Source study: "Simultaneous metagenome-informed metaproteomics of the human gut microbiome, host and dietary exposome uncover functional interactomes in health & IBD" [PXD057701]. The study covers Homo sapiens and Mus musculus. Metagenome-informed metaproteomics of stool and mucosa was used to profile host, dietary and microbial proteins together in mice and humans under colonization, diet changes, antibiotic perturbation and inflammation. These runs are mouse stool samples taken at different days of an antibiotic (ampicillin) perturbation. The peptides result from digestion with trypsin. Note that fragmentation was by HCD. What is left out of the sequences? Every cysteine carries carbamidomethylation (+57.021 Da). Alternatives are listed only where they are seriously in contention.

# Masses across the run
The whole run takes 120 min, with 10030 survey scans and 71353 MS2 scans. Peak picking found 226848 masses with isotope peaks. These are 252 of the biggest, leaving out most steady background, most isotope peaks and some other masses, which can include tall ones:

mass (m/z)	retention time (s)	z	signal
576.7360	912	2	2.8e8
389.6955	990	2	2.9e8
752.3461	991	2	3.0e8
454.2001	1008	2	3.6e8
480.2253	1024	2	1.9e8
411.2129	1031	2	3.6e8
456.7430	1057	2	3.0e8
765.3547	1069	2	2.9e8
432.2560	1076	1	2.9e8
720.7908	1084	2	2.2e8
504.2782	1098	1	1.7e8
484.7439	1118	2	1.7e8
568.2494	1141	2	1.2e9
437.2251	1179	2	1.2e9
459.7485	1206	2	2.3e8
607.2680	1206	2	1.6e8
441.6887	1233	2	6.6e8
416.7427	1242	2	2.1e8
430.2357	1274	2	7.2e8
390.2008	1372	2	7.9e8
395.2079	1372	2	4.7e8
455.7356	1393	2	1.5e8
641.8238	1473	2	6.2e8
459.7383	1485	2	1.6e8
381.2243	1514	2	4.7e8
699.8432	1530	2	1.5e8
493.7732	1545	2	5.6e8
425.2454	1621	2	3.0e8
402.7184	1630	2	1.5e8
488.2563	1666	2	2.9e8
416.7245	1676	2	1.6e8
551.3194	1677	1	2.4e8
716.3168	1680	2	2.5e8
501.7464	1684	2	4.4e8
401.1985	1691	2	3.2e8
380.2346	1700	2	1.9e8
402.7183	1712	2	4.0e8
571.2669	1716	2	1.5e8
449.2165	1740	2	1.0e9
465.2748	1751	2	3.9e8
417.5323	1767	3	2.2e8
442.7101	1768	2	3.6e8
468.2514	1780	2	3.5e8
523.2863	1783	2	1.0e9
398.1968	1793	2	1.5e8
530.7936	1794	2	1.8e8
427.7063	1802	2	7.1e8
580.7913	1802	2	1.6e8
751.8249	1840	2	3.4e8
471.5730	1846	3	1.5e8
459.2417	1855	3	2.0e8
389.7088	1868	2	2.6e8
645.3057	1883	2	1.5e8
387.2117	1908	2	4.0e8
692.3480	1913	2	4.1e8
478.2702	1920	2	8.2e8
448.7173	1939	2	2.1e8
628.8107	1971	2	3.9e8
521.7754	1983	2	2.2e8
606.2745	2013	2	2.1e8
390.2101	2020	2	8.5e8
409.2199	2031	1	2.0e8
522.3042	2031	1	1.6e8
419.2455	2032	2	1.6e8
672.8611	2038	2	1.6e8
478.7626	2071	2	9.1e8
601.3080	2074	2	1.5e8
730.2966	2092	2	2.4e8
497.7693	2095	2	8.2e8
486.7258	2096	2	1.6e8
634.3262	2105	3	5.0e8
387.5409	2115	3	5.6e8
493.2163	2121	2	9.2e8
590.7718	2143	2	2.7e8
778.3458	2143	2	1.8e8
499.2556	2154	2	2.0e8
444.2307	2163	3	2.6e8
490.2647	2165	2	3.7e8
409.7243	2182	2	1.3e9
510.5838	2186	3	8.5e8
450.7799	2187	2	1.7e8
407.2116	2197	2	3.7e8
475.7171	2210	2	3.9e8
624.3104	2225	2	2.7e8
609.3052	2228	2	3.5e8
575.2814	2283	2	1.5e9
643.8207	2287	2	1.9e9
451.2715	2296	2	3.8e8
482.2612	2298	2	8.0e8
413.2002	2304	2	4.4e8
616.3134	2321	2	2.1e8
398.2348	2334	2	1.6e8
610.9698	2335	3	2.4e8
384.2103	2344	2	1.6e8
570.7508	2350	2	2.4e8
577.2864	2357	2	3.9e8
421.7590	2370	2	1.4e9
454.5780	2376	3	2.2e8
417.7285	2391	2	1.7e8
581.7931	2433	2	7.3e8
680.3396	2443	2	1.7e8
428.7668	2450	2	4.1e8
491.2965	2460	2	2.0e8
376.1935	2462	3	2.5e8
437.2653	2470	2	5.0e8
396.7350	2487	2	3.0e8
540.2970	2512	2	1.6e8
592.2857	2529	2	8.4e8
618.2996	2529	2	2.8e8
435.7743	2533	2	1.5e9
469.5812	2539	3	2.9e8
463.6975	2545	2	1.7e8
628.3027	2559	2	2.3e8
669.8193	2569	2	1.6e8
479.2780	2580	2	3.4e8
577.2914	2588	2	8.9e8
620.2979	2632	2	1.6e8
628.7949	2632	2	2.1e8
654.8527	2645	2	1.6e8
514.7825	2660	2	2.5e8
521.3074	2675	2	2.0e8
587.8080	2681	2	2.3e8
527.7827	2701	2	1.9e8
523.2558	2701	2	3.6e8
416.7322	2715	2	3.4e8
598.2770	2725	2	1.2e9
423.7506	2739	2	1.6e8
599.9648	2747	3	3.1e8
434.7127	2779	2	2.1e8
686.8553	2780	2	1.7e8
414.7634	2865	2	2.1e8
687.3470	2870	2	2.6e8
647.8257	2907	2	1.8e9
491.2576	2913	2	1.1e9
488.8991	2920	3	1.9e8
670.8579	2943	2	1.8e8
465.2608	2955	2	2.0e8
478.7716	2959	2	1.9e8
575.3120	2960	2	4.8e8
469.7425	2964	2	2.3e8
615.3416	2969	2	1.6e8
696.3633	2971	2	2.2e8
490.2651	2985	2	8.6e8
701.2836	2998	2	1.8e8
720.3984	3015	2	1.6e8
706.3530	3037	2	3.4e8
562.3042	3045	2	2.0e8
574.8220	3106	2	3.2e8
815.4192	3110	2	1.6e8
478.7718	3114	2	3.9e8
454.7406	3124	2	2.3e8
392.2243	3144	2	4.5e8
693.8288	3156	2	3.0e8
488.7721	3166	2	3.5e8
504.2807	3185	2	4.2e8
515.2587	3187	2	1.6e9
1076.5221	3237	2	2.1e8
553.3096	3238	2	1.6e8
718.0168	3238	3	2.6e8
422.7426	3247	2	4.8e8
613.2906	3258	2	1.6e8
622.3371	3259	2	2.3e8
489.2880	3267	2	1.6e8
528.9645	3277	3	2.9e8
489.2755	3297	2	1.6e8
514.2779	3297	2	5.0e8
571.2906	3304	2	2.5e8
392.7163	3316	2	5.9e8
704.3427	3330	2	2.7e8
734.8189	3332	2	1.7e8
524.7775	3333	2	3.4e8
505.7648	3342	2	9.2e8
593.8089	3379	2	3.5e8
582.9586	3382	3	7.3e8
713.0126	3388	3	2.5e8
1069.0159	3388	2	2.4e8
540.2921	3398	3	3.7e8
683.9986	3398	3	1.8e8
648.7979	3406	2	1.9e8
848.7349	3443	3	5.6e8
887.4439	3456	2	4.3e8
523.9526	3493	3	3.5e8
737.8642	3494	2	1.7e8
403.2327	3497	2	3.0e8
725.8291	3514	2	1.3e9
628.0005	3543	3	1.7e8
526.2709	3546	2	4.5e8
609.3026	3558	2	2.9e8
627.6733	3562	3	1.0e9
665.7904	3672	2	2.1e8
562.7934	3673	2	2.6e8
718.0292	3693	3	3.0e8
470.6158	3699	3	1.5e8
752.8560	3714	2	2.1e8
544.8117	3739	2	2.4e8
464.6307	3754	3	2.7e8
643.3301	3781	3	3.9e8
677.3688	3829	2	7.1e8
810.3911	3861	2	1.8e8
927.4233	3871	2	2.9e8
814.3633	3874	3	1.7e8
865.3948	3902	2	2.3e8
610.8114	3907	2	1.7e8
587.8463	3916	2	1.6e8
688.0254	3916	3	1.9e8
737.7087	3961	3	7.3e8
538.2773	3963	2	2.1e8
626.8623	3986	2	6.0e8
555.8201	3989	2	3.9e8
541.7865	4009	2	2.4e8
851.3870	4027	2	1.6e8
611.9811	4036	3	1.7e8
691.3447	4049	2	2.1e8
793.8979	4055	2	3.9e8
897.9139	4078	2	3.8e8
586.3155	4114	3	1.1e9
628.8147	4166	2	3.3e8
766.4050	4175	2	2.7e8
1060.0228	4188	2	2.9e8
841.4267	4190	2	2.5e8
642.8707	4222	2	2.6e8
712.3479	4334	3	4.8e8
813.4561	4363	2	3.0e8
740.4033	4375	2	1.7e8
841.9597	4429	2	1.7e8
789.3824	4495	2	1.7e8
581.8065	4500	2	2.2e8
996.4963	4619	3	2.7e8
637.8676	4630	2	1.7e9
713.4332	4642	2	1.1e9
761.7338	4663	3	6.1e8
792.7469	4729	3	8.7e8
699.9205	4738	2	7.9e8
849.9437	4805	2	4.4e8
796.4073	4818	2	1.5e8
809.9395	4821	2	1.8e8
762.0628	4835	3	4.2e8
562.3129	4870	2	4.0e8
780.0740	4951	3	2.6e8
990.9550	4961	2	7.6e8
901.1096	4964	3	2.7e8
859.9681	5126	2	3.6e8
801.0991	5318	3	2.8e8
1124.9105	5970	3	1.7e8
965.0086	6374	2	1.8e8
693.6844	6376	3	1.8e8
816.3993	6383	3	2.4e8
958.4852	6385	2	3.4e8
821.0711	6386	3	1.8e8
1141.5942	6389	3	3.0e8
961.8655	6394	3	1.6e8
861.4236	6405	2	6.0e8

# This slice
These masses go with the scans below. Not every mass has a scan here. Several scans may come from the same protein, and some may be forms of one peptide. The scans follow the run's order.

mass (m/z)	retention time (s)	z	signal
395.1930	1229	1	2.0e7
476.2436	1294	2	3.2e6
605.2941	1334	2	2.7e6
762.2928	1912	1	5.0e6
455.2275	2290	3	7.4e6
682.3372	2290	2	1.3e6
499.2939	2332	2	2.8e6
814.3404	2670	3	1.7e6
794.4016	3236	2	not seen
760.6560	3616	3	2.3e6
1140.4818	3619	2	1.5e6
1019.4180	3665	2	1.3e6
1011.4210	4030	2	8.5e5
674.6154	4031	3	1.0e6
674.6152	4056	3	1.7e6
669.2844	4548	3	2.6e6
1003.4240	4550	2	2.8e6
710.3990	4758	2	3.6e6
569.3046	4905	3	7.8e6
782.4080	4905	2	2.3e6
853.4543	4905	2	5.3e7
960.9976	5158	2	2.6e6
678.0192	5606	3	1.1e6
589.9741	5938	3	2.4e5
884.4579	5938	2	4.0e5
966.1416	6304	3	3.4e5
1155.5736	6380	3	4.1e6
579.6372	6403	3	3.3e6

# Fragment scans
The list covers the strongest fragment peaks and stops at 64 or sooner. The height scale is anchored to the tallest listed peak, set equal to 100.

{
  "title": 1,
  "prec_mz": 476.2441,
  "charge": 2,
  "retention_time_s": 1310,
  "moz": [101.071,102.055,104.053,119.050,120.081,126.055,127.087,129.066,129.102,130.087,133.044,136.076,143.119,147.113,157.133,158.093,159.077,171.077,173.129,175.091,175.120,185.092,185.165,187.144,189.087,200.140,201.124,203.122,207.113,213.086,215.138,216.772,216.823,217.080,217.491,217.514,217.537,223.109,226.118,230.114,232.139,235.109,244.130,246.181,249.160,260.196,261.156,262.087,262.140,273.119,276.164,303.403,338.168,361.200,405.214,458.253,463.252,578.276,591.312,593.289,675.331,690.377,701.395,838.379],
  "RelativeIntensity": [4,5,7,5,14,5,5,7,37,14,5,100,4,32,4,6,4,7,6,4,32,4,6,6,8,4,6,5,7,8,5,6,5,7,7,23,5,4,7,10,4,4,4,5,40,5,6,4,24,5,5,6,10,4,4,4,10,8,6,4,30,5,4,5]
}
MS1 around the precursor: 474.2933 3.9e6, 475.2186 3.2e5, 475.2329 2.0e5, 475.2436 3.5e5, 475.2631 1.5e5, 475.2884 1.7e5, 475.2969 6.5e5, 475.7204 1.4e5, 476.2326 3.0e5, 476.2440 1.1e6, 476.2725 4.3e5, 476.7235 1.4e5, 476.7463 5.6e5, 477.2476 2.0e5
Leading candidate: LYPDTTNK (99%)
Fragment matches: 136.076 = imm(Y); 249.160 = a2; 129.102 = y1-H2O; 147.113 = y1; 675.331 = y6; 130.087 = y1-NH3; 463.252 = y4; 338.168 = y6 2+; 578.276 = y5; 213.086 = internal PD; 189.087 = internal DT-CO; 217.080 = internal DT; 261.156 = y2; 244.130 = y2-NH3; 185.092 = internal PD-CO

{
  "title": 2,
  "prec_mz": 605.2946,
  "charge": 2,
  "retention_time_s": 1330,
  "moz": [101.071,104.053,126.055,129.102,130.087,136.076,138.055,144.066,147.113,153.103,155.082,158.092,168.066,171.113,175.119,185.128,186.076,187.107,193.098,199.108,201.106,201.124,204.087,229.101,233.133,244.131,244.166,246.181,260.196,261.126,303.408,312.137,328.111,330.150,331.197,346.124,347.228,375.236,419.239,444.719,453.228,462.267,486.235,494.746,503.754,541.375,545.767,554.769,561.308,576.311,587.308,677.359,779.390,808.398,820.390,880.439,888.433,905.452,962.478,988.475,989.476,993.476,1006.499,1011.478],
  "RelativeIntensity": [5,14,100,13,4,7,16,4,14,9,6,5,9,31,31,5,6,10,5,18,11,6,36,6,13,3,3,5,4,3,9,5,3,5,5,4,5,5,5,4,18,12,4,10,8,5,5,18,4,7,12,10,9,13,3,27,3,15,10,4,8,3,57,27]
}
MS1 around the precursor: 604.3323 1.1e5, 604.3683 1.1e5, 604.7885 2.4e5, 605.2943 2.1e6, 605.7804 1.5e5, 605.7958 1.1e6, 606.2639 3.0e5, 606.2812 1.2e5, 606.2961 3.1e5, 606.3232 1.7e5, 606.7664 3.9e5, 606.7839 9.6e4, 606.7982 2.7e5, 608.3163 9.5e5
Leading candidate: TPMTN(hexnac)SSIR (75%) / TPMT(hexnac)NSSIR (15%)
Same sequence; the site is what is uncertain.
Fragment matches for the leading candidate: 175.119 = y1; 171.113 = a2; 880.439 = y6; 1011.478 = y7; 199.108 = b2; 554.769 = y8 2+; 104.053 = imm(M); 462.267 = y4; 779.390 = y5; 330.150 = b3; 375.236 = y3; 312.137 = b3-H2O; 545.767 = y8-H2O 2+; 158.092 = y1-NH3; 993.476 = y7-H2O

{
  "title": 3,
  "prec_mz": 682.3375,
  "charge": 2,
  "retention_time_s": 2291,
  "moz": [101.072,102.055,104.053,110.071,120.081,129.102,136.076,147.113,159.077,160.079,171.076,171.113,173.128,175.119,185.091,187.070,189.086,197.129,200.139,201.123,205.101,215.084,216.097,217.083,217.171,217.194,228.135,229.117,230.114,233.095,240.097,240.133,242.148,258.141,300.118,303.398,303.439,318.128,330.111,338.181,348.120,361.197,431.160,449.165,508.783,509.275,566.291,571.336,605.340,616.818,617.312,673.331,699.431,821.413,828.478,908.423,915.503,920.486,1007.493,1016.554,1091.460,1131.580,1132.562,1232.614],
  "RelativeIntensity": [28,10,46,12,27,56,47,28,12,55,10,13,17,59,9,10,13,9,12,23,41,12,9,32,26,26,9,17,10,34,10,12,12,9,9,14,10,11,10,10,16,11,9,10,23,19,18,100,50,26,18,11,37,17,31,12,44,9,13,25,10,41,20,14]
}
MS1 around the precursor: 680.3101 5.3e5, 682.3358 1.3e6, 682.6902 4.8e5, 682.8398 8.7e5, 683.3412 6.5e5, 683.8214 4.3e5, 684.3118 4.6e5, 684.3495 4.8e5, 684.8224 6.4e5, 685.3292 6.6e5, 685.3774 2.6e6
Leading candidate: MTDTSEKPLWR (99%)
Fragment matches: 571.336 = y4; 175.119 = y1; 104.053 = imm(M); 915.503 = y7; 1131.580 = y9; 205.101 = a2; 699.431 = y5; 233.095 = b2; 217.083 = internal TD; 828.478 = y6; 616.818 = y10 2+; 1016.554 = y8; 508.783 = y8 2+; 566.291 = y9 2+; 348.120 = b3; 1232.614 = y10; 189.086 = internal TS; 215.084 = b2-H2O; 318.128 = internal TDT; 673.331 = precursor-H2O 2+; 361.197 = y2; 171.076 = internal TS-H2O; 449.165 = b4; 330.111 = b3-H2O; 102.055 = imm(E); 300.118 = internal TDT-H2O; 431.160 = b4-H2O

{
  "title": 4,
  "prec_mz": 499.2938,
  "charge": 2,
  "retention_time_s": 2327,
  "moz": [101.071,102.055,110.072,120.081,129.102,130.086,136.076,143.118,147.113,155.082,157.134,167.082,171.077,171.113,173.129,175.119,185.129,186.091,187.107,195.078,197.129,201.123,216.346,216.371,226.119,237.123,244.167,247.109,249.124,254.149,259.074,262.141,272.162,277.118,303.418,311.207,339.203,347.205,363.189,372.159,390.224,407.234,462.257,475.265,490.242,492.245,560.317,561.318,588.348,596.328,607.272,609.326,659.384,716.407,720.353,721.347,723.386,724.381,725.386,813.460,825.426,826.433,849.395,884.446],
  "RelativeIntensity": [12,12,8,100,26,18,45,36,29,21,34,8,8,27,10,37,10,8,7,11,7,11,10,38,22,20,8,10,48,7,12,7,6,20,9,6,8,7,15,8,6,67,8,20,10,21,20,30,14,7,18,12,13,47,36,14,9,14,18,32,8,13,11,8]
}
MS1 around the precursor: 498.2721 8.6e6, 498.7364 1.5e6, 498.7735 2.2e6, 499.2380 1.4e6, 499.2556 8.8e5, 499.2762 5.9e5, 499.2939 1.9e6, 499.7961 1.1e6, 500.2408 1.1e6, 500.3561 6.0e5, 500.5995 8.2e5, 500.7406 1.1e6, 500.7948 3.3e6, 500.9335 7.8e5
Leading candidate: ALPGALQATR (99%)
Fragment matches: 407.234 = y8 2+; 716.407 = y7; 175.119 = y1; 157.134 = a2; 813.460 = y8; 226.119 = internal PGA; 475.265 = y4; 588.348 = y5; 659.384 = y6; 101.071 = imm(Q); 185.129 = b2; 339.203 = b4; 347.205 = y3; 311.207 = a4

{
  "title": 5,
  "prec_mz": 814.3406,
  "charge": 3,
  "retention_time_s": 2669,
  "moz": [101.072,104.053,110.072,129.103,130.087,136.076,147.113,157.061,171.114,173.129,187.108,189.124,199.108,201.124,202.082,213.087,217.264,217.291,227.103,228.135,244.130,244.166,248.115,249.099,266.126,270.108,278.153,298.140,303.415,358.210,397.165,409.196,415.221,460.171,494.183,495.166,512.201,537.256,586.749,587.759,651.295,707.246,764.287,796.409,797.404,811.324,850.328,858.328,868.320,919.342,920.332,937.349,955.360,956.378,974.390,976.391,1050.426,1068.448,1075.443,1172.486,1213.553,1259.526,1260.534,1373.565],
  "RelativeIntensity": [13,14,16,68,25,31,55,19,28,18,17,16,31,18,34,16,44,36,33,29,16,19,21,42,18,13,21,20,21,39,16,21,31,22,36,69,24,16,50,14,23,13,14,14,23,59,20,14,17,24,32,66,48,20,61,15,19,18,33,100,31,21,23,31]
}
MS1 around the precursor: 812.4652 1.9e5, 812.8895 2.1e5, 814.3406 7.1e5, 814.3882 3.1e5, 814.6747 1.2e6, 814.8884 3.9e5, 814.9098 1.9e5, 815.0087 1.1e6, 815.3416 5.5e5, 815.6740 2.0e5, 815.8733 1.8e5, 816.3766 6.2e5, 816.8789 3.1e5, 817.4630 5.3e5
Leading candidate: QHMDPDGSSINSPTYCNQMMK (99%)
Fragment matches: 1172.486 = y9; 495.166 = b4-NH3; 129.103 = y1-H2O; 937.349 = b9-H2O; 974.390 = y7; 811.324 = y6; 147.113 = y1; 586.749 = y9 2+; 955.360 = b9; 249.099 = b2-NH3; 494.183 = b4-H2O; 202.082 = internal NS; 1075.443 = y8; 136.076 = imm(Y); 1373.565 = y11; 199.108 = internal PT; 228.135 = internal IN; 171.114 = internal PT-CO; 130.087 = y1-NH3; 512.201 = b4; 1260.534 = y10 isotope; 651.295 = y5; 248.115 = b2-H2O; 409.196 = y3; 278.153 = y2; 1259.526 = y10; 850.328 = b8-H2O; 1050.426 = b10-H2O; 1068.448 = b10; 266.126 = b2; 201.124 = internal SI; 173.129 = internal SI-CO; 868.320 = b8; 213.087 = internal DP; 397.165 = b3; 110.072 = imm(H); 537.256 = y4; 104.053 = imm(M); 707.246 = b6-NH3; 270.108 = internal PDG; 101.072 = a1

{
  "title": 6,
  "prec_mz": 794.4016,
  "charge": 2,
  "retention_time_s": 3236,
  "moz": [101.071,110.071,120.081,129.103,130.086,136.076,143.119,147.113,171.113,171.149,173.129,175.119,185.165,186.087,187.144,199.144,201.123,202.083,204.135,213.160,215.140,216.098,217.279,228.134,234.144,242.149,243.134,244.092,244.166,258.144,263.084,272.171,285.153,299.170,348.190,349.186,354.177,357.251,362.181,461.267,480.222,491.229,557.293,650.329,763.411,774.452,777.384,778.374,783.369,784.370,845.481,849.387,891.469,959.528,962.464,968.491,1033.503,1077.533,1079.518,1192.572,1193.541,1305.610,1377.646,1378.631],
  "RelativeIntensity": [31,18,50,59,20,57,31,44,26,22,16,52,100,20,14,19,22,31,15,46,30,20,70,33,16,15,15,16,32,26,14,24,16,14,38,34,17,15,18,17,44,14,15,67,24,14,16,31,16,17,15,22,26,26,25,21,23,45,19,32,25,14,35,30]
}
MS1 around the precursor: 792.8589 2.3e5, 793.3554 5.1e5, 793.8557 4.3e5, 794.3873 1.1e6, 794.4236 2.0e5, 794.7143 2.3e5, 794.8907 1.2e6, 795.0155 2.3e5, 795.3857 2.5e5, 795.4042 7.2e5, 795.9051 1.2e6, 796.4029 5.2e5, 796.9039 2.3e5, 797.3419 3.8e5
Leading candidate: no confident match

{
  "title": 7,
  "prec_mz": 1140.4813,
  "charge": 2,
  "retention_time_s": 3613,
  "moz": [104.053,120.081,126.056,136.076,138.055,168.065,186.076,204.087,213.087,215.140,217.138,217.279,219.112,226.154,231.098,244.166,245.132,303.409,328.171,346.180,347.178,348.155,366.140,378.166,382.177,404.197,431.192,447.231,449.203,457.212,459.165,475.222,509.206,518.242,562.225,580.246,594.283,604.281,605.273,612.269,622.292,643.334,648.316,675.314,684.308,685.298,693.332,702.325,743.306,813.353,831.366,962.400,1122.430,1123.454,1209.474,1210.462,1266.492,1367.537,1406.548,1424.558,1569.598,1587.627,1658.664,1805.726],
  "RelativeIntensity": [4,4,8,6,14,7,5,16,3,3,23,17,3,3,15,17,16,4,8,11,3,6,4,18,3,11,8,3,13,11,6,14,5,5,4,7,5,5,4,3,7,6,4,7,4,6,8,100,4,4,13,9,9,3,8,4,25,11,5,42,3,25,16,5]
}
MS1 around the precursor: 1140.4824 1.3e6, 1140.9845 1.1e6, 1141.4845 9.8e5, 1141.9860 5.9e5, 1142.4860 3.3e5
Leading candidate: MITEFAYGTGSCMEPSNCPK (99%)
Fragment matches: 702.325 = y6; 1424.558 = y13; 1587.627 = y14; 1266.492 = y11; 217.138 = a2; 378.166 = internal TEF; 244.166 = y2; 245.132 = b2; 1658.664 = y15; 231.098 = internal TE; 475.222 = b4; 831.366 = y7; 449.203 = internal TEFA; 457.212 = b4-H2O; 346.180 = b3; 404.197 = y3; 1367.537 = y12; 1122.430 = y9; 962.400 = y8; 693.332 = b6; 1209.474 = y10; 328.171 = b3-H2O; 675.314 = b6-H2O; 622.292 = b5; 348.155 = internal EFA; 685.298 = y6-NH3; 136.076 = imm(Y); 459.165 = internal PSNC; 1805.726 = y16; 518.242 = y4; 1406.548 = y13-H2O; 604.281 = b5-H2O; 813.353 = y7-H2O; 605.273 = y5; 104.053 = imm(M); 684.308 = y6-H2O; 120.081 = imm(F); 447.231 = a4; 382.177 = internal FAY; 213.087 = internal TE-H2O; 219.112 = internal FA; 215.140 = internal IT; 226.154 = y2-H2O

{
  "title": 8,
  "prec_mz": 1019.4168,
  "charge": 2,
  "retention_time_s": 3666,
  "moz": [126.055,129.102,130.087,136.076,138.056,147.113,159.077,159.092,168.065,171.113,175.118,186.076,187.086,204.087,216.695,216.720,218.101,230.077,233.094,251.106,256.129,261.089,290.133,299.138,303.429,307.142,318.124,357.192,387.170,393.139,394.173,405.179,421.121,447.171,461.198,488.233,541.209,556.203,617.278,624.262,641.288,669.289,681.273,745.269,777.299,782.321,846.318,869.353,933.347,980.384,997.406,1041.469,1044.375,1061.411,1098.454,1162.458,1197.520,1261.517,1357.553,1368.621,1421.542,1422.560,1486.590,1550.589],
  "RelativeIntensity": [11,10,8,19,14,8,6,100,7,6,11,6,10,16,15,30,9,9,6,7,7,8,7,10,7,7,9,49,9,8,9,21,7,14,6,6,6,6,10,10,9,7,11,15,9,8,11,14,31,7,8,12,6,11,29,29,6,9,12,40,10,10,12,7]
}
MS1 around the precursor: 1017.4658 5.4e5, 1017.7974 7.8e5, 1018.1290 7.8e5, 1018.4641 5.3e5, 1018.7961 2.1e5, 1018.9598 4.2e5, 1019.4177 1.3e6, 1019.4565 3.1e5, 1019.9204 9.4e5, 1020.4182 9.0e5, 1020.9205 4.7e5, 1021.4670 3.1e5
Leading candidate: GLWMECVTQSTGM(ox)M(ox)SCK (99%)
Fragment matches: 159.092 = imm(W); 357.192 = b3; 933.347 = y8; 1098.454 = y10-CH4SO; 1162.458 = y10; 745.269 = y6; 869.353 = y8-CH4SO; 447.171 = internal WME; 1357.553 = y12-CH4SO; 1486.590 = y13-CH4SO; 681.273 = y6-CH4SO; 846.318 = y7; 1061.411 = y9; 1421.542 = y12; 617.278 = b5; 129.102 = y1-H2O; 394.173 = y3; 1261.517 = y11; 777.299 = b6; 147.113 = y1; 782.321 = y7-CH4SO; 997.406 = y9-CH4SO; 130.087 = y1-NH3; 261.089 = internal ME; 307.142 = y2; 1550.589 = y13; 421.121 = internal MEC; 488.233 = b4; 1044.375 = y9-NH3; 1197.520 = y11-CH4SO; 233.094 = internal ME-CO; 159.077 = internal TG; 541.209 = y4; 171.113 = b2

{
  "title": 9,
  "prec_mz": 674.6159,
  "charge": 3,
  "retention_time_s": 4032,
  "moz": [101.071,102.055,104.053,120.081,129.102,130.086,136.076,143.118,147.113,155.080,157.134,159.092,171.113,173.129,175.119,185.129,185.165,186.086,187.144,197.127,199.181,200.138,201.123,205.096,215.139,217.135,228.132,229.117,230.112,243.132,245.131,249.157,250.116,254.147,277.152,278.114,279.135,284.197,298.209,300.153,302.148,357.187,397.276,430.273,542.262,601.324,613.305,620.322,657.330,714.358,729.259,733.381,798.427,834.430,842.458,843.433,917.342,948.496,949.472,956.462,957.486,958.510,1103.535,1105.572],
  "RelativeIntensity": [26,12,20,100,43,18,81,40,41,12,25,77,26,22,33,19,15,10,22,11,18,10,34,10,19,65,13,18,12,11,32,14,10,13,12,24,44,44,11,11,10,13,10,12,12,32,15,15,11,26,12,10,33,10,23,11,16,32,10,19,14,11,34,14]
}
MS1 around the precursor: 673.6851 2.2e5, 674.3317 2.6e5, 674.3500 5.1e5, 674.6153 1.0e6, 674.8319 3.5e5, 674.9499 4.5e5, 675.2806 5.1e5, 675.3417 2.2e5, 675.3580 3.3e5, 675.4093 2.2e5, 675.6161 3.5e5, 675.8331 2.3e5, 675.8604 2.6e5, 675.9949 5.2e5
Relative to scan 8, the neutral mass is about 15.99 Da lighter. Shared peaks include scan 8's b2, b3 and y1. Moved by the same mass: that scan's y6 to 729.259, y8 to 917.342.
Leading candidate: GLWMECVTQSTGMM(ox)SCK (50%) / GLWMECVTQSTGM(ox)MSCK (40%)
Same sequence; the site is what is uncertain.
Fragment matches for the leading candidate: 159.092 = imm(W); 129.102 = y1-H2O; 147.113 = y1; 143.118 = a2; 171.113 = b2; 104.053 = imm(M); 130.086 = y1-NH3; 917.342 = y8; 357.187 = b3; 729.259 = y6; 102.055 = imm(E)

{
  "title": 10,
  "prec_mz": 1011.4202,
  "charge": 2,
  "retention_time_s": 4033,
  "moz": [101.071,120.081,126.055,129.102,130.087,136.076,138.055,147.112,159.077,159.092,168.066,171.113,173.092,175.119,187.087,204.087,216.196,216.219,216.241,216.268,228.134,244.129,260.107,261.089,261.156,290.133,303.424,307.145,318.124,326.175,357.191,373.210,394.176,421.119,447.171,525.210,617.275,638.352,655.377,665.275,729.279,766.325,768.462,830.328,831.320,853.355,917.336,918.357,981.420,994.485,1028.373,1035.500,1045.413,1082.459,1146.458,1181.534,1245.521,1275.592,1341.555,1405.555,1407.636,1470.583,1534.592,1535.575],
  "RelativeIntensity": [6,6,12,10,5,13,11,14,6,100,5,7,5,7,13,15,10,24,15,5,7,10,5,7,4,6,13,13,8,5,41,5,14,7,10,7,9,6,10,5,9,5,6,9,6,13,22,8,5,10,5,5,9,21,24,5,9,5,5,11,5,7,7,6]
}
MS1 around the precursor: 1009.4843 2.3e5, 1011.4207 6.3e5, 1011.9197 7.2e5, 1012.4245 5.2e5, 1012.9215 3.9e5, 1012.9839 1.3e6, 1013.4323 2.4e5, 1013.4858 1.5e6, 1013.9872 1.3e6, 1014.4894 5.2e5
Against scan 8, the neutral mass is about 15.99 Da lighter. Recurring here: scan 8's b2, b3, b5, y1, y2 and y3. Shifted by that mass: that scan's y4 to 525.210, y6 to 729.279, y7 to 830.328, y8 to 917.336, y9 to 1045.413.
Leading candidate: GLWMECVTQSTGM(ox)MSCK (90%) / GLWMECVTQSTGMM(ox)SCK (10%)
Same sequence; the site is what is uncertain.
Fragment matches for the leading candidate: 159.092 = imm(W); 357.191 = b3; 1146.458 = y10; 917.336 = y8; 1082.459 = y10-CH4SO; 394.176 = y3; 147.112 = y1; 853.355 = y8-CH4SO; 307.145 = y2; 1405.555 = y12; 447.171 = internal WME; 129.102 = y1-H2O; 1045.413 = y9; 830.328 = y7; 729.279 = y6; 617.275 = b5; 1245.521 = y11; 318.124 = internal WM; 525.210 = y4; 421.119 = internal MEC; 171.113 = b2; 261.089 = internal ME; 1534.592 = y13; 101.071 = imm(Q); 159.077 = internal TG; 290.133 = internal WM-CO; 130.087 = y1-NH3; 1181.534 = y11-CH4SO; 1028.373 = y9-NH3; 665.275 = y6-CH4SO; 766.325 = y7-CH4SO; 1341.555 = y12-CH4SO; 260.107 = internal CV

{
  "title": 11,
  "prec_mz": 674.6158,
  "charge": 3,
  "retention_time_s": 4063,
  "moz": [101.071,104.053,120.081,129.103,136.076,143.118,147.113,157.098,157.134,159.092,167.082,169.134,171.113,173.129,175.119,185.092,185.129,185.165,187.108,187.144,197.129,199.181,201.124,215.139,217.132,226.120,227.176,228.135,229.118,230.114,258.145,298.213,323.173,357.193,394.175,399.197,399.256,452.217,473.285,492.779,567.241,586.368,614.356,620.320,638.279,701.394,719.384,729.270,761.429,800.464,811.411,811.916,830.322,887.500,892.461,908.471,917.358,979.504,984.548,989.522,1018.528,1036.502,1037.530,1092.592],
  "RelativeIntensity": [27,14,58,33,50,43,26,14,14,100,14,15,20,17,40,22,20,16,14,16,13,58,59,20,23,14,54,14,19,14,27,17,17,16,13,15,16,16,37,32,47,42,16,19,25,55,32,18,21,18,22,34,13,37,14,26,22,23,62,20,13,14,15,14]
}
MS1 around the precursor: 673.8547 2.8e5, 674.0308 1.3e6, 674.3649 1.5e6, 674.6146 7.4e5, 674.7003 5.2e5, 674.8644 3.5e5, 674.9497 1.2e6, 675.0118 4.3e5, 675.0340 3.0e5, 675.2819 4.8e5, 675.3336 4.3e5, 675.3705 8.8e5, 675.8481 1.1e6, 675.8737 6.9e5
The same neutral mass as scan 10, in a different charge state. A modification may sit on another residue here, which would move the fragments between the two sites. Recurring here: that scan's b2, b3, y1, y3, y6 and y7.
Leading candidate: GLWMECVTQSTGMM(ox)SCK (50%) / GLWMECVTQSTGM(ox)MSCK (40%)
Same sequence; the site is what is uncertain.
Fragment matches for the leading candidate: 159.092 = imm(W); 143.118 = a2; 129.103 = y1-H2O; 101.071 = imm(Q); 147.113 = y1; 917.358 = y8; 171.113 = b2; 729.270 = y6; 357.193 = b3; 104.053 = imm(M); 394.175 = y3; 830.322 = y7

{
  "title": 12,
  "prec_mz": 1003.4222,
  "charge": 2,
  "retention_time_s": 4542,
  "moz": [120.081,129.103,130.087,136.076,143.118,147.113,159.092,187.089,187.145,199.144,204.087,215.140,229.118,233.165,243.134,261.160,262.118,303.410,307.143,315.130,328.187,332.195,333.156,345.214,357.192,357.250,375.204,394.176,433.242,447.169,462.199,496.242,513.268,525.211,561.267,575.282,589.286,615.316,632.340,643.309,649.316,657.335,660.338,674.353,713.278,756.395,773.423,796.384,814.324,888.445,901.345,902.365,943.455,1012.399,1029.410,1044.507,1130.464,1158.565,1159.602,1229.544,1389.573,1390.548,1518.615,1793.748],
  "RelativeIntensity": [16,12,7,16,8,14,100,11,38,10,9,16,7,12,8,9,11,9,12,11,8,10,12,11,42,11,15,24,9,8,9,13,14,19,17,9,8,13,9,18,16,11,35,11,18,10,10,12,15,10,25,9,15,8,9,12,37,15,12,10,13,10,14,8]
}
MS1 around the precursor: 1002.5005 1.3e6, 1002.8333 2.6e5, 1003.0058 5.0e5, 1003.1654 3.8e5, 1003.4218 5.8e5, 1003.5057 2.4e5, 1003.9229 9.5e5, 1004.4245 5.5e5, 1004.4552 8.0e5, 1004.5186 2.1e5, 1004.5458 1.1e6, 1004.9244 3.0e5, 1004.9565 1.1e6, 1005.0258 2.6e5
Compared with scan 10, the neutral mass is about 16.00 Da lighter. Recurring here: that scan's b3, y1, y2, y3 and y4. Shifted by that mass: that scan's y6 to 713.278, y7 to 814.324, y9 to 1029.410, y10 to 1130.464, y11 to 1229.544.
Leading candidate: GLWMECVTQSTGMMSCK (99%)
Fragment matches: 159.092 = imm(W); 357.192 = b3; 1130.464 = y10; 394.176 = y3; 525.211 = y4; 713.278 = y6; 814.324 = y7; 147.113 = y1; 1518.615 = y13; 1389.573 = y12; 129.103 = y1-H2O; 307.143 = y2; 1229.544 = y11; 1029.410 = y9; 447.169 = internal WME; 143.118 = a2; 1012.399 = y9-NH3; 130.087 = y1-NH3

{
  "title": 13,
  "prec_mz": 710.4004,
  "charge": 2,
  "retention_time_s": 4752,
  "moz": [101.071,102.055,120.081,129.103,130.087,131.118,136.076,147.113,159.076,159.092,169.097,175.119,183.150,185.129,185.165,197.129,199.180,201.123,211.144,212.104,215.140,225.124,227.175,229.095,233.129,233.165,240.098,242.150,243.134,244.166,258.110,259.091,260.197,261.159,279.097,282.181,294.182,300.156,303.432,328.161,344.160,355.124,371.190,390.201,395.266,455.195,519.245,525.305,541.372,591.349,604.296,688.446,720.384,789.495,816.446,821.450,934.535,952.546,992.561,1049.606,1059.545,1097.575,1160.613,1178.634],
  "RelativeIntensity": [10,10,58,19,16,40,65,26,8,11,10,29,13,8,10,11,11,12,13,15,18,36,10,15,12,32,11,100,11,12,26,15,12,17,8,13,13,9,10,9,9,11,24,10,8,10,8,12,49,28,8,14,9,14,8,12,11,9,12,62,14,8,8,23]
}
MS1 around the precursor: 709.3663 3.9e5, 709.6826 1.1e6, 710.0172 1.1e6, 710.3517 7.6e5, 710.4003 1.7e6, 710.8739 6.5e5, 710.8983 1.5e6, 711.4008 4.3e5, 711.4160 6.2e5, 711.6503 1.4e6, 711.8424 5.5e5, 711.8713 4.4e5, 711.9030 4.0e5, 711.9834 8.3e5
Leading candidate: IQEPYTFPAILK (99%)
Fragment matches: 242.150 = b2; 136.076 = imm(Y); 1049.606 = y9; 120.081 = imm(F); 541.372 = y5; 225.124 = b2-NH3; 147.113 = y1; 258.110 = internal QE; 371.190 = b3; 1178.634 = y10; 129.103 = y1-H2O; 130.087 = y1-NH3; 688.446 = y6; 789.495 = y7; 282.181 = internal PAI; 260.197 = y2; 525.305 = y9 2+; 240.098 = internal QE-H2O; 934.535 = y8-H2O; 199.180 = internal IL-CO; 102.055 = imm(E); 227.175 = internal IL; 169.097 = internal PA; 101.071 = imm(Q); 952.546 = y8; 395.266 = internal PAIL; 185.129 = internal AI; 1160.613 = b10

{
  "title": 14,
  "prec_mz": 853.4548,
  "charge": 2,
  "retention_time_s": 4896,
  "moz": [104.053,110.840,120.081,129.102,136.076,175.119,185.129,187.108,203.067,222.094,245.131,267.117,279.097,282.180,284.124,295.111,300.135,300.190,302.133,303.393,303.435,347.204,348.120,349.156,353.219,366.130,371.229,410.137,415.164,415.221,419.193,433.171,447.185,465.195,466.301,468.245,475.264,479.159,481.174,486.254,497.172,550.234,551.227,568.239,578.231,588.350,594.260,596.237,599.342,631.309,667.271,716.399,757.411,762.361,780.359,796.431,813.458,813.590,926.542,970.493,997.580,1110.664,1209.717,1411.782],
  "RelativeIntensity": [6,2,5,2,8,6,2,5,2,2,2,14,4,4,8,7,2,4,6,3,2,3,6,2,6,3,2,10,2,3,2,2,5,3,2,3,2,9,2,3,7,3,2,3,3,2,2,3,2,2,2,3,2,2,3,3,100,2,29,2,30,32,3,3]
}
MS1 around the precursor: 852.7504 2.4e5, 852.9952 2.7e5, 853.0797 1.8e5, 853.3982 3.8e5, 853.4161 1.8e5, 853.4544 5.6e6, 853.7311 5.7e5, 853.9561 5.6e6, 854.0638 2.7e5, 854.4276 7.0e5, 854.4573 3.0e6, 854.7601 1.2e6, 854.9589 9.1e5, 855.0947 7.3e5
Against scan 4, the neutral mass is about 708.32 Da heavier. The peaks in common include that scan's y1, y3, y4, y5, y7 and y8.
Leading candidate: MYDSVLALPGALQATR (99%)
Fragment matches: 813.458 = y8; 1110.664 = y11; 997.580 = y10; 926.542 = y9; 267.117 = a2; 410.137 = b3; 479.159 = b4-H2O; 136.076 = imm(Y); 284.124 = internal DSV-H2O; 295.111 = b2; 497.172 = b4; 104.053 = imm(M); 348.120 = internal YDS-H2O; 302.133 = internal DSV; 175.119 = y1; 187.108 = internal SV; 300.190 = internal SVL; 282.180 = internal ALP; 279.097 = internal YD; 366.130 = internal YDS; 780.359 = b7; 568.239 = a5; 796.431 = y8-NH3; 578.231 = b5-H2O; 415.221 = internal DSVL; 716.399 = y7; 1209.717 = y12; 1411.782 = y14; 596.237 = b5; 347.204 = y3; 465.195 = internal YDSV; 371.229 = internal SVLA; 185.129 = internal LA; 588.350 = y5; 203.067 = internal DS; 475.264 = y4

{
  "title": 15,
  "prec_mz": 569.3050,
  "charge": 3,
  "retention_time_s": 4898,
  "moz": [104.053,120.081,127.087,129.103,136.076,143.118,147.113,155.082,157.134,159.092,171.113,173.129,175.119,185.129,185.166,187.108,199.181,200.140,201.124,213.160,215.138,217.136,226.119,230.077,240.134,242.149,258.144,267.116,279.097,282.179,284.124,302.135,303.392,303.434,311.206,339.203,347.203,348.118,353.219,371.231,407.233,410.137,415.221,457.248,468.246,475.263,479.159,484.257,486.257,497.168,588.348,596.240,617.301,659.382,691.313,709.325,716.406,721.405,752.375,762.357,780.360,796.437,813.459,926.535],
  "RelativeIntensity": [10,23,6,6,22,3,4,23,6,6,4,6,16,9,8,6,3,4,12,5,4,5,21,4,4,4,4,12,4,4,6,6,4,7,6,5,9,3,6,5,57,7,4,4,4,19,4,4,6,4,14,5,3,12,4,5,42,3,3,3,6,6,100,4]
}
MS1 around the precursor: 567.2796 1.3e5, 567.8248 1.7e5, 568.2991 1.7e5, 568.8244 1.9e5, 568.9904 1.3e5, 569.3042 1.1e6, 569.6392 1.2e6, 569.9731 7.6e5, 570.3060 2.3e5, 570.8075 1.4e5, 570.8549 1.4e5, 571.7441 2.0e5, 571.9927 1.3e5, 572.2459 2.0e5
The same neutral mass as scan 14, at another charge and at about the same time. Recurring here: that scan's b7, y1, y3, y4, y5, y7, y8 and y9.
Leading candidate: MYDSVLALPGALQATR (99%)
Fragment matches: 813.459 = y8; 407.233 = y8 2+; 716.406 = y7; 155.082 = internal PG; 136.076 = imm(Y); 226.119 = internal PGA; 475.263 = y4; 175.119 = y1; 588.348 = y5; 659.382 = y6; 267.116 = a2; 104.053 = imm(M); 347.203 = y3; 185.129 = internal LA; 185.166 = internal VL-CO; 410.137 = b3; 302.135 = internal DSV; 127.087 = internal PG-CO; 187.108 = internal SV; 780.360 = b7; 157.134 = internal LA-CO; 796.437 = y8-NH3; 284.124 = internal DSV-H2O; 213.160 = internal VL; 371.231 = internal SVLA; 596.240 = b5; 709.325 = b6; 339.203 = internal ALPG; 282.179 = internal ALP; 415.221 = internal DSVL; 242.149 = internal LQ; 691.313 = b6-H2O; 926.535 = y9; 479.159 = b4-H2O; 497.168 = b4; 279.097 = internal YD; 457.248 = y4-H2O; 762.357 = b7-H2O

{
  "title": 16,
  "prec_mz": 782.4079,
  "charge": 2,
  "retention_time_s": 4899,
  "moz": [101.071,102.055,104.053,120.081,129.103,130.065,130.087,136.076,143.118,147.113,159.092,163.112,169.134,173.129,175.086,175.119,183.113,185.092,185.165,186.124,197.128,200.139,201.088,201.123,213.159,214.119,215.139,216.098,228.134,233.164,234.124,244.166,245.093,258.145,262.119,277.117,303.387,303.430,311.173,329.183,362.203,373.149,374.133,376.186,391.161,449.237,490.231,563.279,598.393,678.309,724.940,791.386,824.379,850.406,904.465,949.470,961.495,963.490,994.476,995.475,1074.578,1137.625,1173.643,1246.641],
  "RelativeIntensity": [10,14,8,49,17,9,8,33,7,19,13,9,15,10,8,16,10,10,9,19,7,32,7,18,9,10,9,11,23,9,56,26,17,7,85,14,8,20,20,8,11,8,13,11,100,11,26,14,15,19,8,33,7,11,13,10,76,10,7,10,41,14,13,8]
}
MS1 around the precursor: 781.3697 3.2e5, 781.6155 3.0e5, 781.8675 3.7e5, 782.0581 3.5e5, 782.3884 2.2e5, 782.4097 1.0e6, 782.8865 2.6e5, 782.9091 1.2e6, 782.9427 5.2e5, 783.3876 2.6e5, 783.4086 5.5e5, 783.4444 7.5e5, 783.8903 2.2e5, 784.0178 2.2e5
Leading candidate: NFEVLGILDNSSQK (99%)
Fragment matches: 391.161 = b3; 262.119 = b2; 961.495 = y9; 234.124 = a2; 120.081 = imm(F); 1074.578 = y10; 791.386 = y7; 490.231 = b4; 147.113 = y1; 678.309 = y6; 129.103 = y1-H2O; 245.093 = b2-NH3; 277.117 = internal FE; 102.055 = imm(E); 563.279 = y5; 1173.643 = y11; 374.133 = b3-NH3; 904.465 = y8; 376.186 = internal FEV; 449.237 = y4; 216.098 = internal SQ; 362.203 = y3; 101.071 = imm(Q); 213.159 = internal VL; 185.165 = internal VL-CO; 130.087 = y1-NH3; 373.149 = b3-H2O; 258.145 = y2-NH3

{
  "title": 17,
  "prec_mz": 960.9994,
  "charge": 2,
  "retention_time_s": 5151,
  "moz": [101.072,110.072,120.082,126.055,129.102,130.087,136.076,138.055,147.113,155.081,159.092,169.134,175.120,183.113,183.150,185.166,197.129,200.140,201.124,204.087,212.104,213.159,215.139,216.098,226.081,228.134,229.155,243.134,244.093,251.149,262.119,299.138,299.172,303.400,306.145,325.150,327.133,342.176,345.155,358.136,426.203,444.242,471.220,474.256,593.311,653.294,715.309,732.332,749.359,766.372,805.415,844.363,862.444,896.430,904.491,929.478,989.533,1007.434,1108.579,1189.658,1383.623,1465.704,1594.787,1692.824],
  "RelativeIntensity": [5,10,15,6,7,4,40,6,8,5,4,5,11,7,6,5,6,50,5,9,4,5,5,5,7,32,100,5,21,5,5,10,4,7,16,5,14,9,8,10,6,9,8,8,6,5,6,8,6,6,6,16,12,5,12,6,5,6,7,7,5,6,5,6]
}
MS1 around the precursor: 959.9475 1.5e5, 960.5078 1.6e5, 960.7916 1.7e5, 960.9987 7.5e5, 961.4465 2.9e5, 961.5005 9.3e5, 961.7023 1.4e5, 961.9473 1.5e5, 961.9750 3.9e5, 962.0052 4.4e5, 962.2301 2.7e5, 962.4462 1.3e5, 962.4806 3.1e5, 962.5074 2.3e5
Leading candidate: NINENFGPNTEIHLVPI (70%)
Fragment matches: 229.155 = y2; 200.140 = a2; 228.134 = b2; 120.082 = imm(F); 358.136 = internal NEN; 110.072 = imm(H); 342.176 = b3; 732.332 = b6; 471.220 = b4; 1189.658 = y11; 1692.824 = b15; 715.309 = b6-NH3; 325.150 = b3-NH3

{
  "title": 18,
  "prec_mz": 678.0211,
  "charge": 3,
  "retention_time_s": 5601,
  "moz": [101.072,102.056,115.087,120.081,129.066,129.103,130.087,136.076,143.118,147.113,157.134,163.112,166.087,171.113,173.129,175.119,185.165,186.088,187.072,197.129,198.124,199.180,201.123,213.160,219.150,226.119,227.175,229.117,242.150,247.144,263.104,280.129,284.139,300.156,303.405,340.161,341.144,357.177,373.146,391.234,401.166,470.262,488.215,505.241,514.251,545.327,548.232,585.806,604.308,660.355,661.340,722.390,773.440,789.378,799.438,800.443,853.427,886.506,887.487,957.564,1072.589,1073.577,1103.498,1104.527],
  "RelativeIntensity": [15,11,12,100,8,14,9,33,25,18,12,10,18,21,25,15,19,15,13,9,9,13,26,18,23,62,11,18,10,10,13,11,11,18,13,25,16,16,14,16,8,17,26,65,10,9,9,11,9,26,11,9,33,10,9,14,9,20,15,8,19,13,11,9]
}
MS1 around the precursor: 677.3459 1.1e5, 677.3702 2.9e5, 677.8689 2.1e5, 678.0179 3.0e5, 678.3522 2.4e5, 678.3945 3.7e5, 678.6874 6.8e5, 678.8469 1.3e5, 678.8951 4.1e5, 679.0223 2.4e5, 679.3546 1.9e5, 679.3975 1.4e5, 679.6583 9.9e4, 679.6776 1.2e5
Leading candidate: no reliable match

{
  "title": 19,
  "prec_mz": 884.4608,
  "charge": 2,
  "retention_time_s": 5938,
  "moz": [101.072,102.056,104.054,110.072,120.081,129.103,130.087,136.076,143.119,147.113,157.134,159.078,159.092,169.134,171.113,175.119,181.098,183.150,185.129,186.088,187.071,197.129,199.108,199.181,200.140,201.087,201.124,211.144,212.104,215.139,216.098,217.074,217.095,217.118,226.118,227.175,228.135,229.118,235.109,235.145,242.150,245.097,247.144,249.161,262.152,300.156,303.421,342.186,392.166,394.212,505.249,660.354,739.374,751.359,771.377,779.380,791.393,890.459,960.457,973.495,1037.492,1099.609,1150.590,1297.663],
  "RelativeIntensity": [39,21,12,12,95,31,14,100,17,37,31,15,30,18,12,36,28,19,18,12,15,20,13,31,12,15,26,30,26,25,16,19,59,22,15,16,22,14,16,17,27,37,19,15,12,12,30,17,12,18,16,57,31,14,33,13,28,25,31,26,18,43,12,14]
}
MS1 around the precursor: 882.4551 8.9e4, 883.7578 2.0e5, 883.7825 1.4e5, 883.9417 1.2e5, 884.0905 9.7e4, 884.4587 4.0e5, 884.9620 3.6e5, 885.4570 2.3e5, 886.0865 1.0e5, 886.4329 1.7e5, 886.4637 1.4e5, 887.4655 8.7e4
Leading candidate: LLPM(ox)FLM(ox)VMPGMISR (99%)
Fragment matches: 120.081 = imm(F); 660.354 = y6; 175.119 = y1; 771.377 = y13 2+; 739.374 = y13-CH4SO 2+; 199.181 = a2; 791.393 = y7; 973.495 = y9-CH4SO; 890.459 = y8; 1037.492 = y9; 505.249 = internal LPM(ox)F; 227.175 = b2; 1297.663 = y11; 751.359 = internal PM(ox)FLM(ox)V; 262.152 = y2; 392.166 = internal PM(ox)F; 104.054 = imm(M); 1150.590 = y10

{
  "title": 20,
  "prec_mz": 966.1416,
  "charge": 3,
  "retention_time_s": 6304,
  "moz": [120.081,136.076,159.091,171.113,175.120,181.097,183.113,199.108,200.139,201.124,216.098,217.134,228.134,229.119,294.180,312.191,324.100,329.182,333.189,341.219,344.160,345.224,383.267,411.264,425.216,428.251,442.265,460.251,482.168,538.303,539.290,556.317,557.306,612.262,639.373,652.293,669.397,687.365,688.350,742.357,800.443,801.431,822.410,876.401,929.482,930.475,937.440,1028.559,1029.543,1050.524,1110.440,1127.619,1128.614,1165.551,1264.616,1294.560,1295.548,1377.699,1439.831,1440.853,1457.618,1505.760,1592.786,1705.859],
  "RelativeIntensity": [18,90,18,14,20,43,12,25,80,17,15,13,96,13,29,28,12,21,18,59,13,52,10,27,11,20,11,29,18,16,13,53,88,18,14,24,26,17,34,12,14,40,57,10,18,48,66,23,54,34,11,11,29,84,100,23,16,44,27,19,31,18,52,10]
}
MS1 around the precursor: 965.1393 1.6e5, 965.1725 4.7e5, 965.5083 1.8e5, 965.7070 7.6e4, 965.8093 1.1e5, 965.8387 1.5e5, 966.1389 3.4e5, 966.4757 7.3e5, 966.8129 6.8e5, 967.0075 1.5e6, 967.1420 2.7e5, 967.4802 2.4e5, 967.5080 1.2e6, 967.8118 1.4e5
Leading candidate: YCGTPVGCTNIAYPTLVVELMPN(deam)GLR (98%)
Fragment matches: 136.076 = imm(Y); 557.306 = y5; 1029.543 = y9; 345.224 = y3; 930.475 = y8; 801.431 = y7; 688.350 = y6; 1457.618 = b13; 460.251 = y4; 294.180 = internal PTL-H2O; 1128.614 = y10; 312.191 = internal PTL; 411.264 = internal PTLV; 1294.560 = b12; 329.182 = internal TNI; 175.120 = y1; 482.168 = b4; 639.373 = internal PTLVVE; 324.100 = b2; 1110.440 = b10

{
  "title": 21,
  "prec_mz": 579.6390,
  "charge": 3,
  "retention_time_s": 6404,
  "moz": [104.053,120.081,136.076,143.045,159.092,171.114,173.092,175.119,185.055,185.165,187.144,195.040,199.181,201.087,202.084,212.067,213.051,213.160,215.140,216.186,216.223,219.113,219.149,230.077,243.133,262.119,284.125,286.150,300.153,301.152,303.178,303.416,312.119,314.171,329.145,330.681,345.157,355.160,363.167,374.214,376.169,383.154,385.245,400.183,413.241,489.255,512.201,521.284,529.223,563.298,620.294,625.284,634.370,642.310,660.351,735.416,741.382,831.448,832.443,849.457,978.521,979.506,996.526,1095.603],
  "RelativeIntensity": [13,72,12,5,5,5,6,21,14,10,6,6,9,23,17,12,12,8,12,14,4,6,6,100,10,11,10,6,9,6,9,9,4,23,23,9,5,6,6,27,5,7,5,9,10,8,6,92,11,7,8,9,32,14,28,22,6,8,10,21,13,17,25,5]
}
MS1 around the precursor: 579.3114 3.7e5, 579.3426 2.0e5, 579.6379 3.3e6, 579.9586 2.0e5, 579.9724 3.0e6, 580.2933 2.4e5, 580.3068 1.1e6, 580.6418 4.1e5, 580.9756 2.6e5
Leading candidate: LLPMFLMVMPGMISR picked at isotope +1 (30%)
Fragment matches: 120.081 = imm(F); 660.351 = y6; 175.119 = y1; 104.053 = imm(M); 199.181 = a2; 330.681 = y6 2+; 489.255 = y4-NH3; 563.298 = y5

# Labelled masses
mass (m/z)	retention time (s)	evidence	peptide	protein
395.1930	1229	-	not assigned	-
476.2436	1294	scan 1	LYPDTTNK	Clrn3
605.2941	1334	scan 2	TPMTN(hexnac)SSIR (site uncertain)	Gns
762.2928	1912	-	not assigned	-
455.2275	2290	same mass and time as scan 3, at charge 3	MTDTSEKPLWR	Slc5a1
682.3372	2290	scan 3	MTDTSEKPLWR	Slc5a1
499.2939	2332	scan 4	ALPGALQATR	Cldn7
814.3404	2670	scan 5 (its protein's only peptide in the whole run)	QHMDPDGSSINSPTYCNQMMK	Rnase1 (rests on one peptide)
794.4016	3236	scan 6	not assigned	-
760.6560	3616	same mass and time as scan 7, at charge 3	MITEFAYGTGSCMEPSNCPK	Slc5a1
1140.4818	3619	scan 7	MITEFAYGTGSCMEPSNCPK	Slc5a1
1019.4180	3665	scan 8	GLWMECVTQSTGM(ox)M(ox)SCK	Cldn7
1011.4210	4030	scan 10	GLWMECVTQSTGM(ox)MSCK (site uncertain)	Cldn7
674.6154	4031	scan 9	GLWMECVTQSTGMM(ox)SCK (site uncertain)	Cldn7
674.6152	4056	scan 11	GLWMECVTQSTGMM(ox)SCK (site uncertain)	Cldn7
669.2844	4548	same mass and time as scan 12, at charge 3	GLWMECVTQSTGMMSCK	Cldn7
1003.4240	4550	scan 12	GLWMECVTQSTGMMSCK	Cldn7
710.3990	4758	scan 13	IQEPYTFPAILK	Gns
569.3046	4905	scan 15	MYDSVLALPGALQATR	Cldn7
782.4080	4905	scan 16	NFEVLGILDNSSQK	Clrn3
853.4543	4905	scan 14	MYDSVLALPGALQATR	Cldn7
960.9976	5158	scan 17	NINENFGPNTEIHLVPI (uncertain)	Dnpep, if the peptide is right
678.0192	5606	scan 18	not assigned	-
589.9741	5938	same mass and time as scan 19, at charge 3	LLPM(ox)FLM(ox)VMPGMISR	Slc5a1 (or a close relative)
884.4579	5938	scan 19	LLPM(ox)FLM(ox)VMPGMISR	Slc5a1 (or a close relative)
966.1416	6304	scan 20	YCGTPVGCTNIAYPTLVVELMPN(deam)GLR	Slc5a1
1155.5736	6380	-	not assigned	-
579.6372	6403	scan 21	LLPMFLMVMPGMISR picked at isotope +1 (only a guess)	Slc5a1 (or a close relative), if the peptide is right

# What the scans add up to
- Scans 1 and 16: 2 peptides of Clarin-3 (Clrn3, Q8BHH8, Mus musculus). These scans cover residues 74-87 and 164-171 of its 226 residues.
- Scans 2 and 13: 2 peptides of N-acetylglucosamine-6-sulfatase (Gns, Q8BFR4, Mus musculus). These scans cover residues 118-129 and 267-275 of its 544 residues.
- Scans 3, 7, 19 and 20: 4 peptides of Sodium/glucose cotransporter 1 (Slc5a1, Q8C3K6, Mus musculus). These scans cover residues 322-336, 354-379, 500-519 and 633-643 of its 665 residues. 1 of the peptides could also come from a close relative. Scan 21 may belong here too.
- Scans 4, 8, 9, 10, 11, 12, 14 and 15: 3 peptides of Claudin-7 (Cldn7, Q9Z261, Mus musculus). These scans cover residues 49-81 of its 211 residues.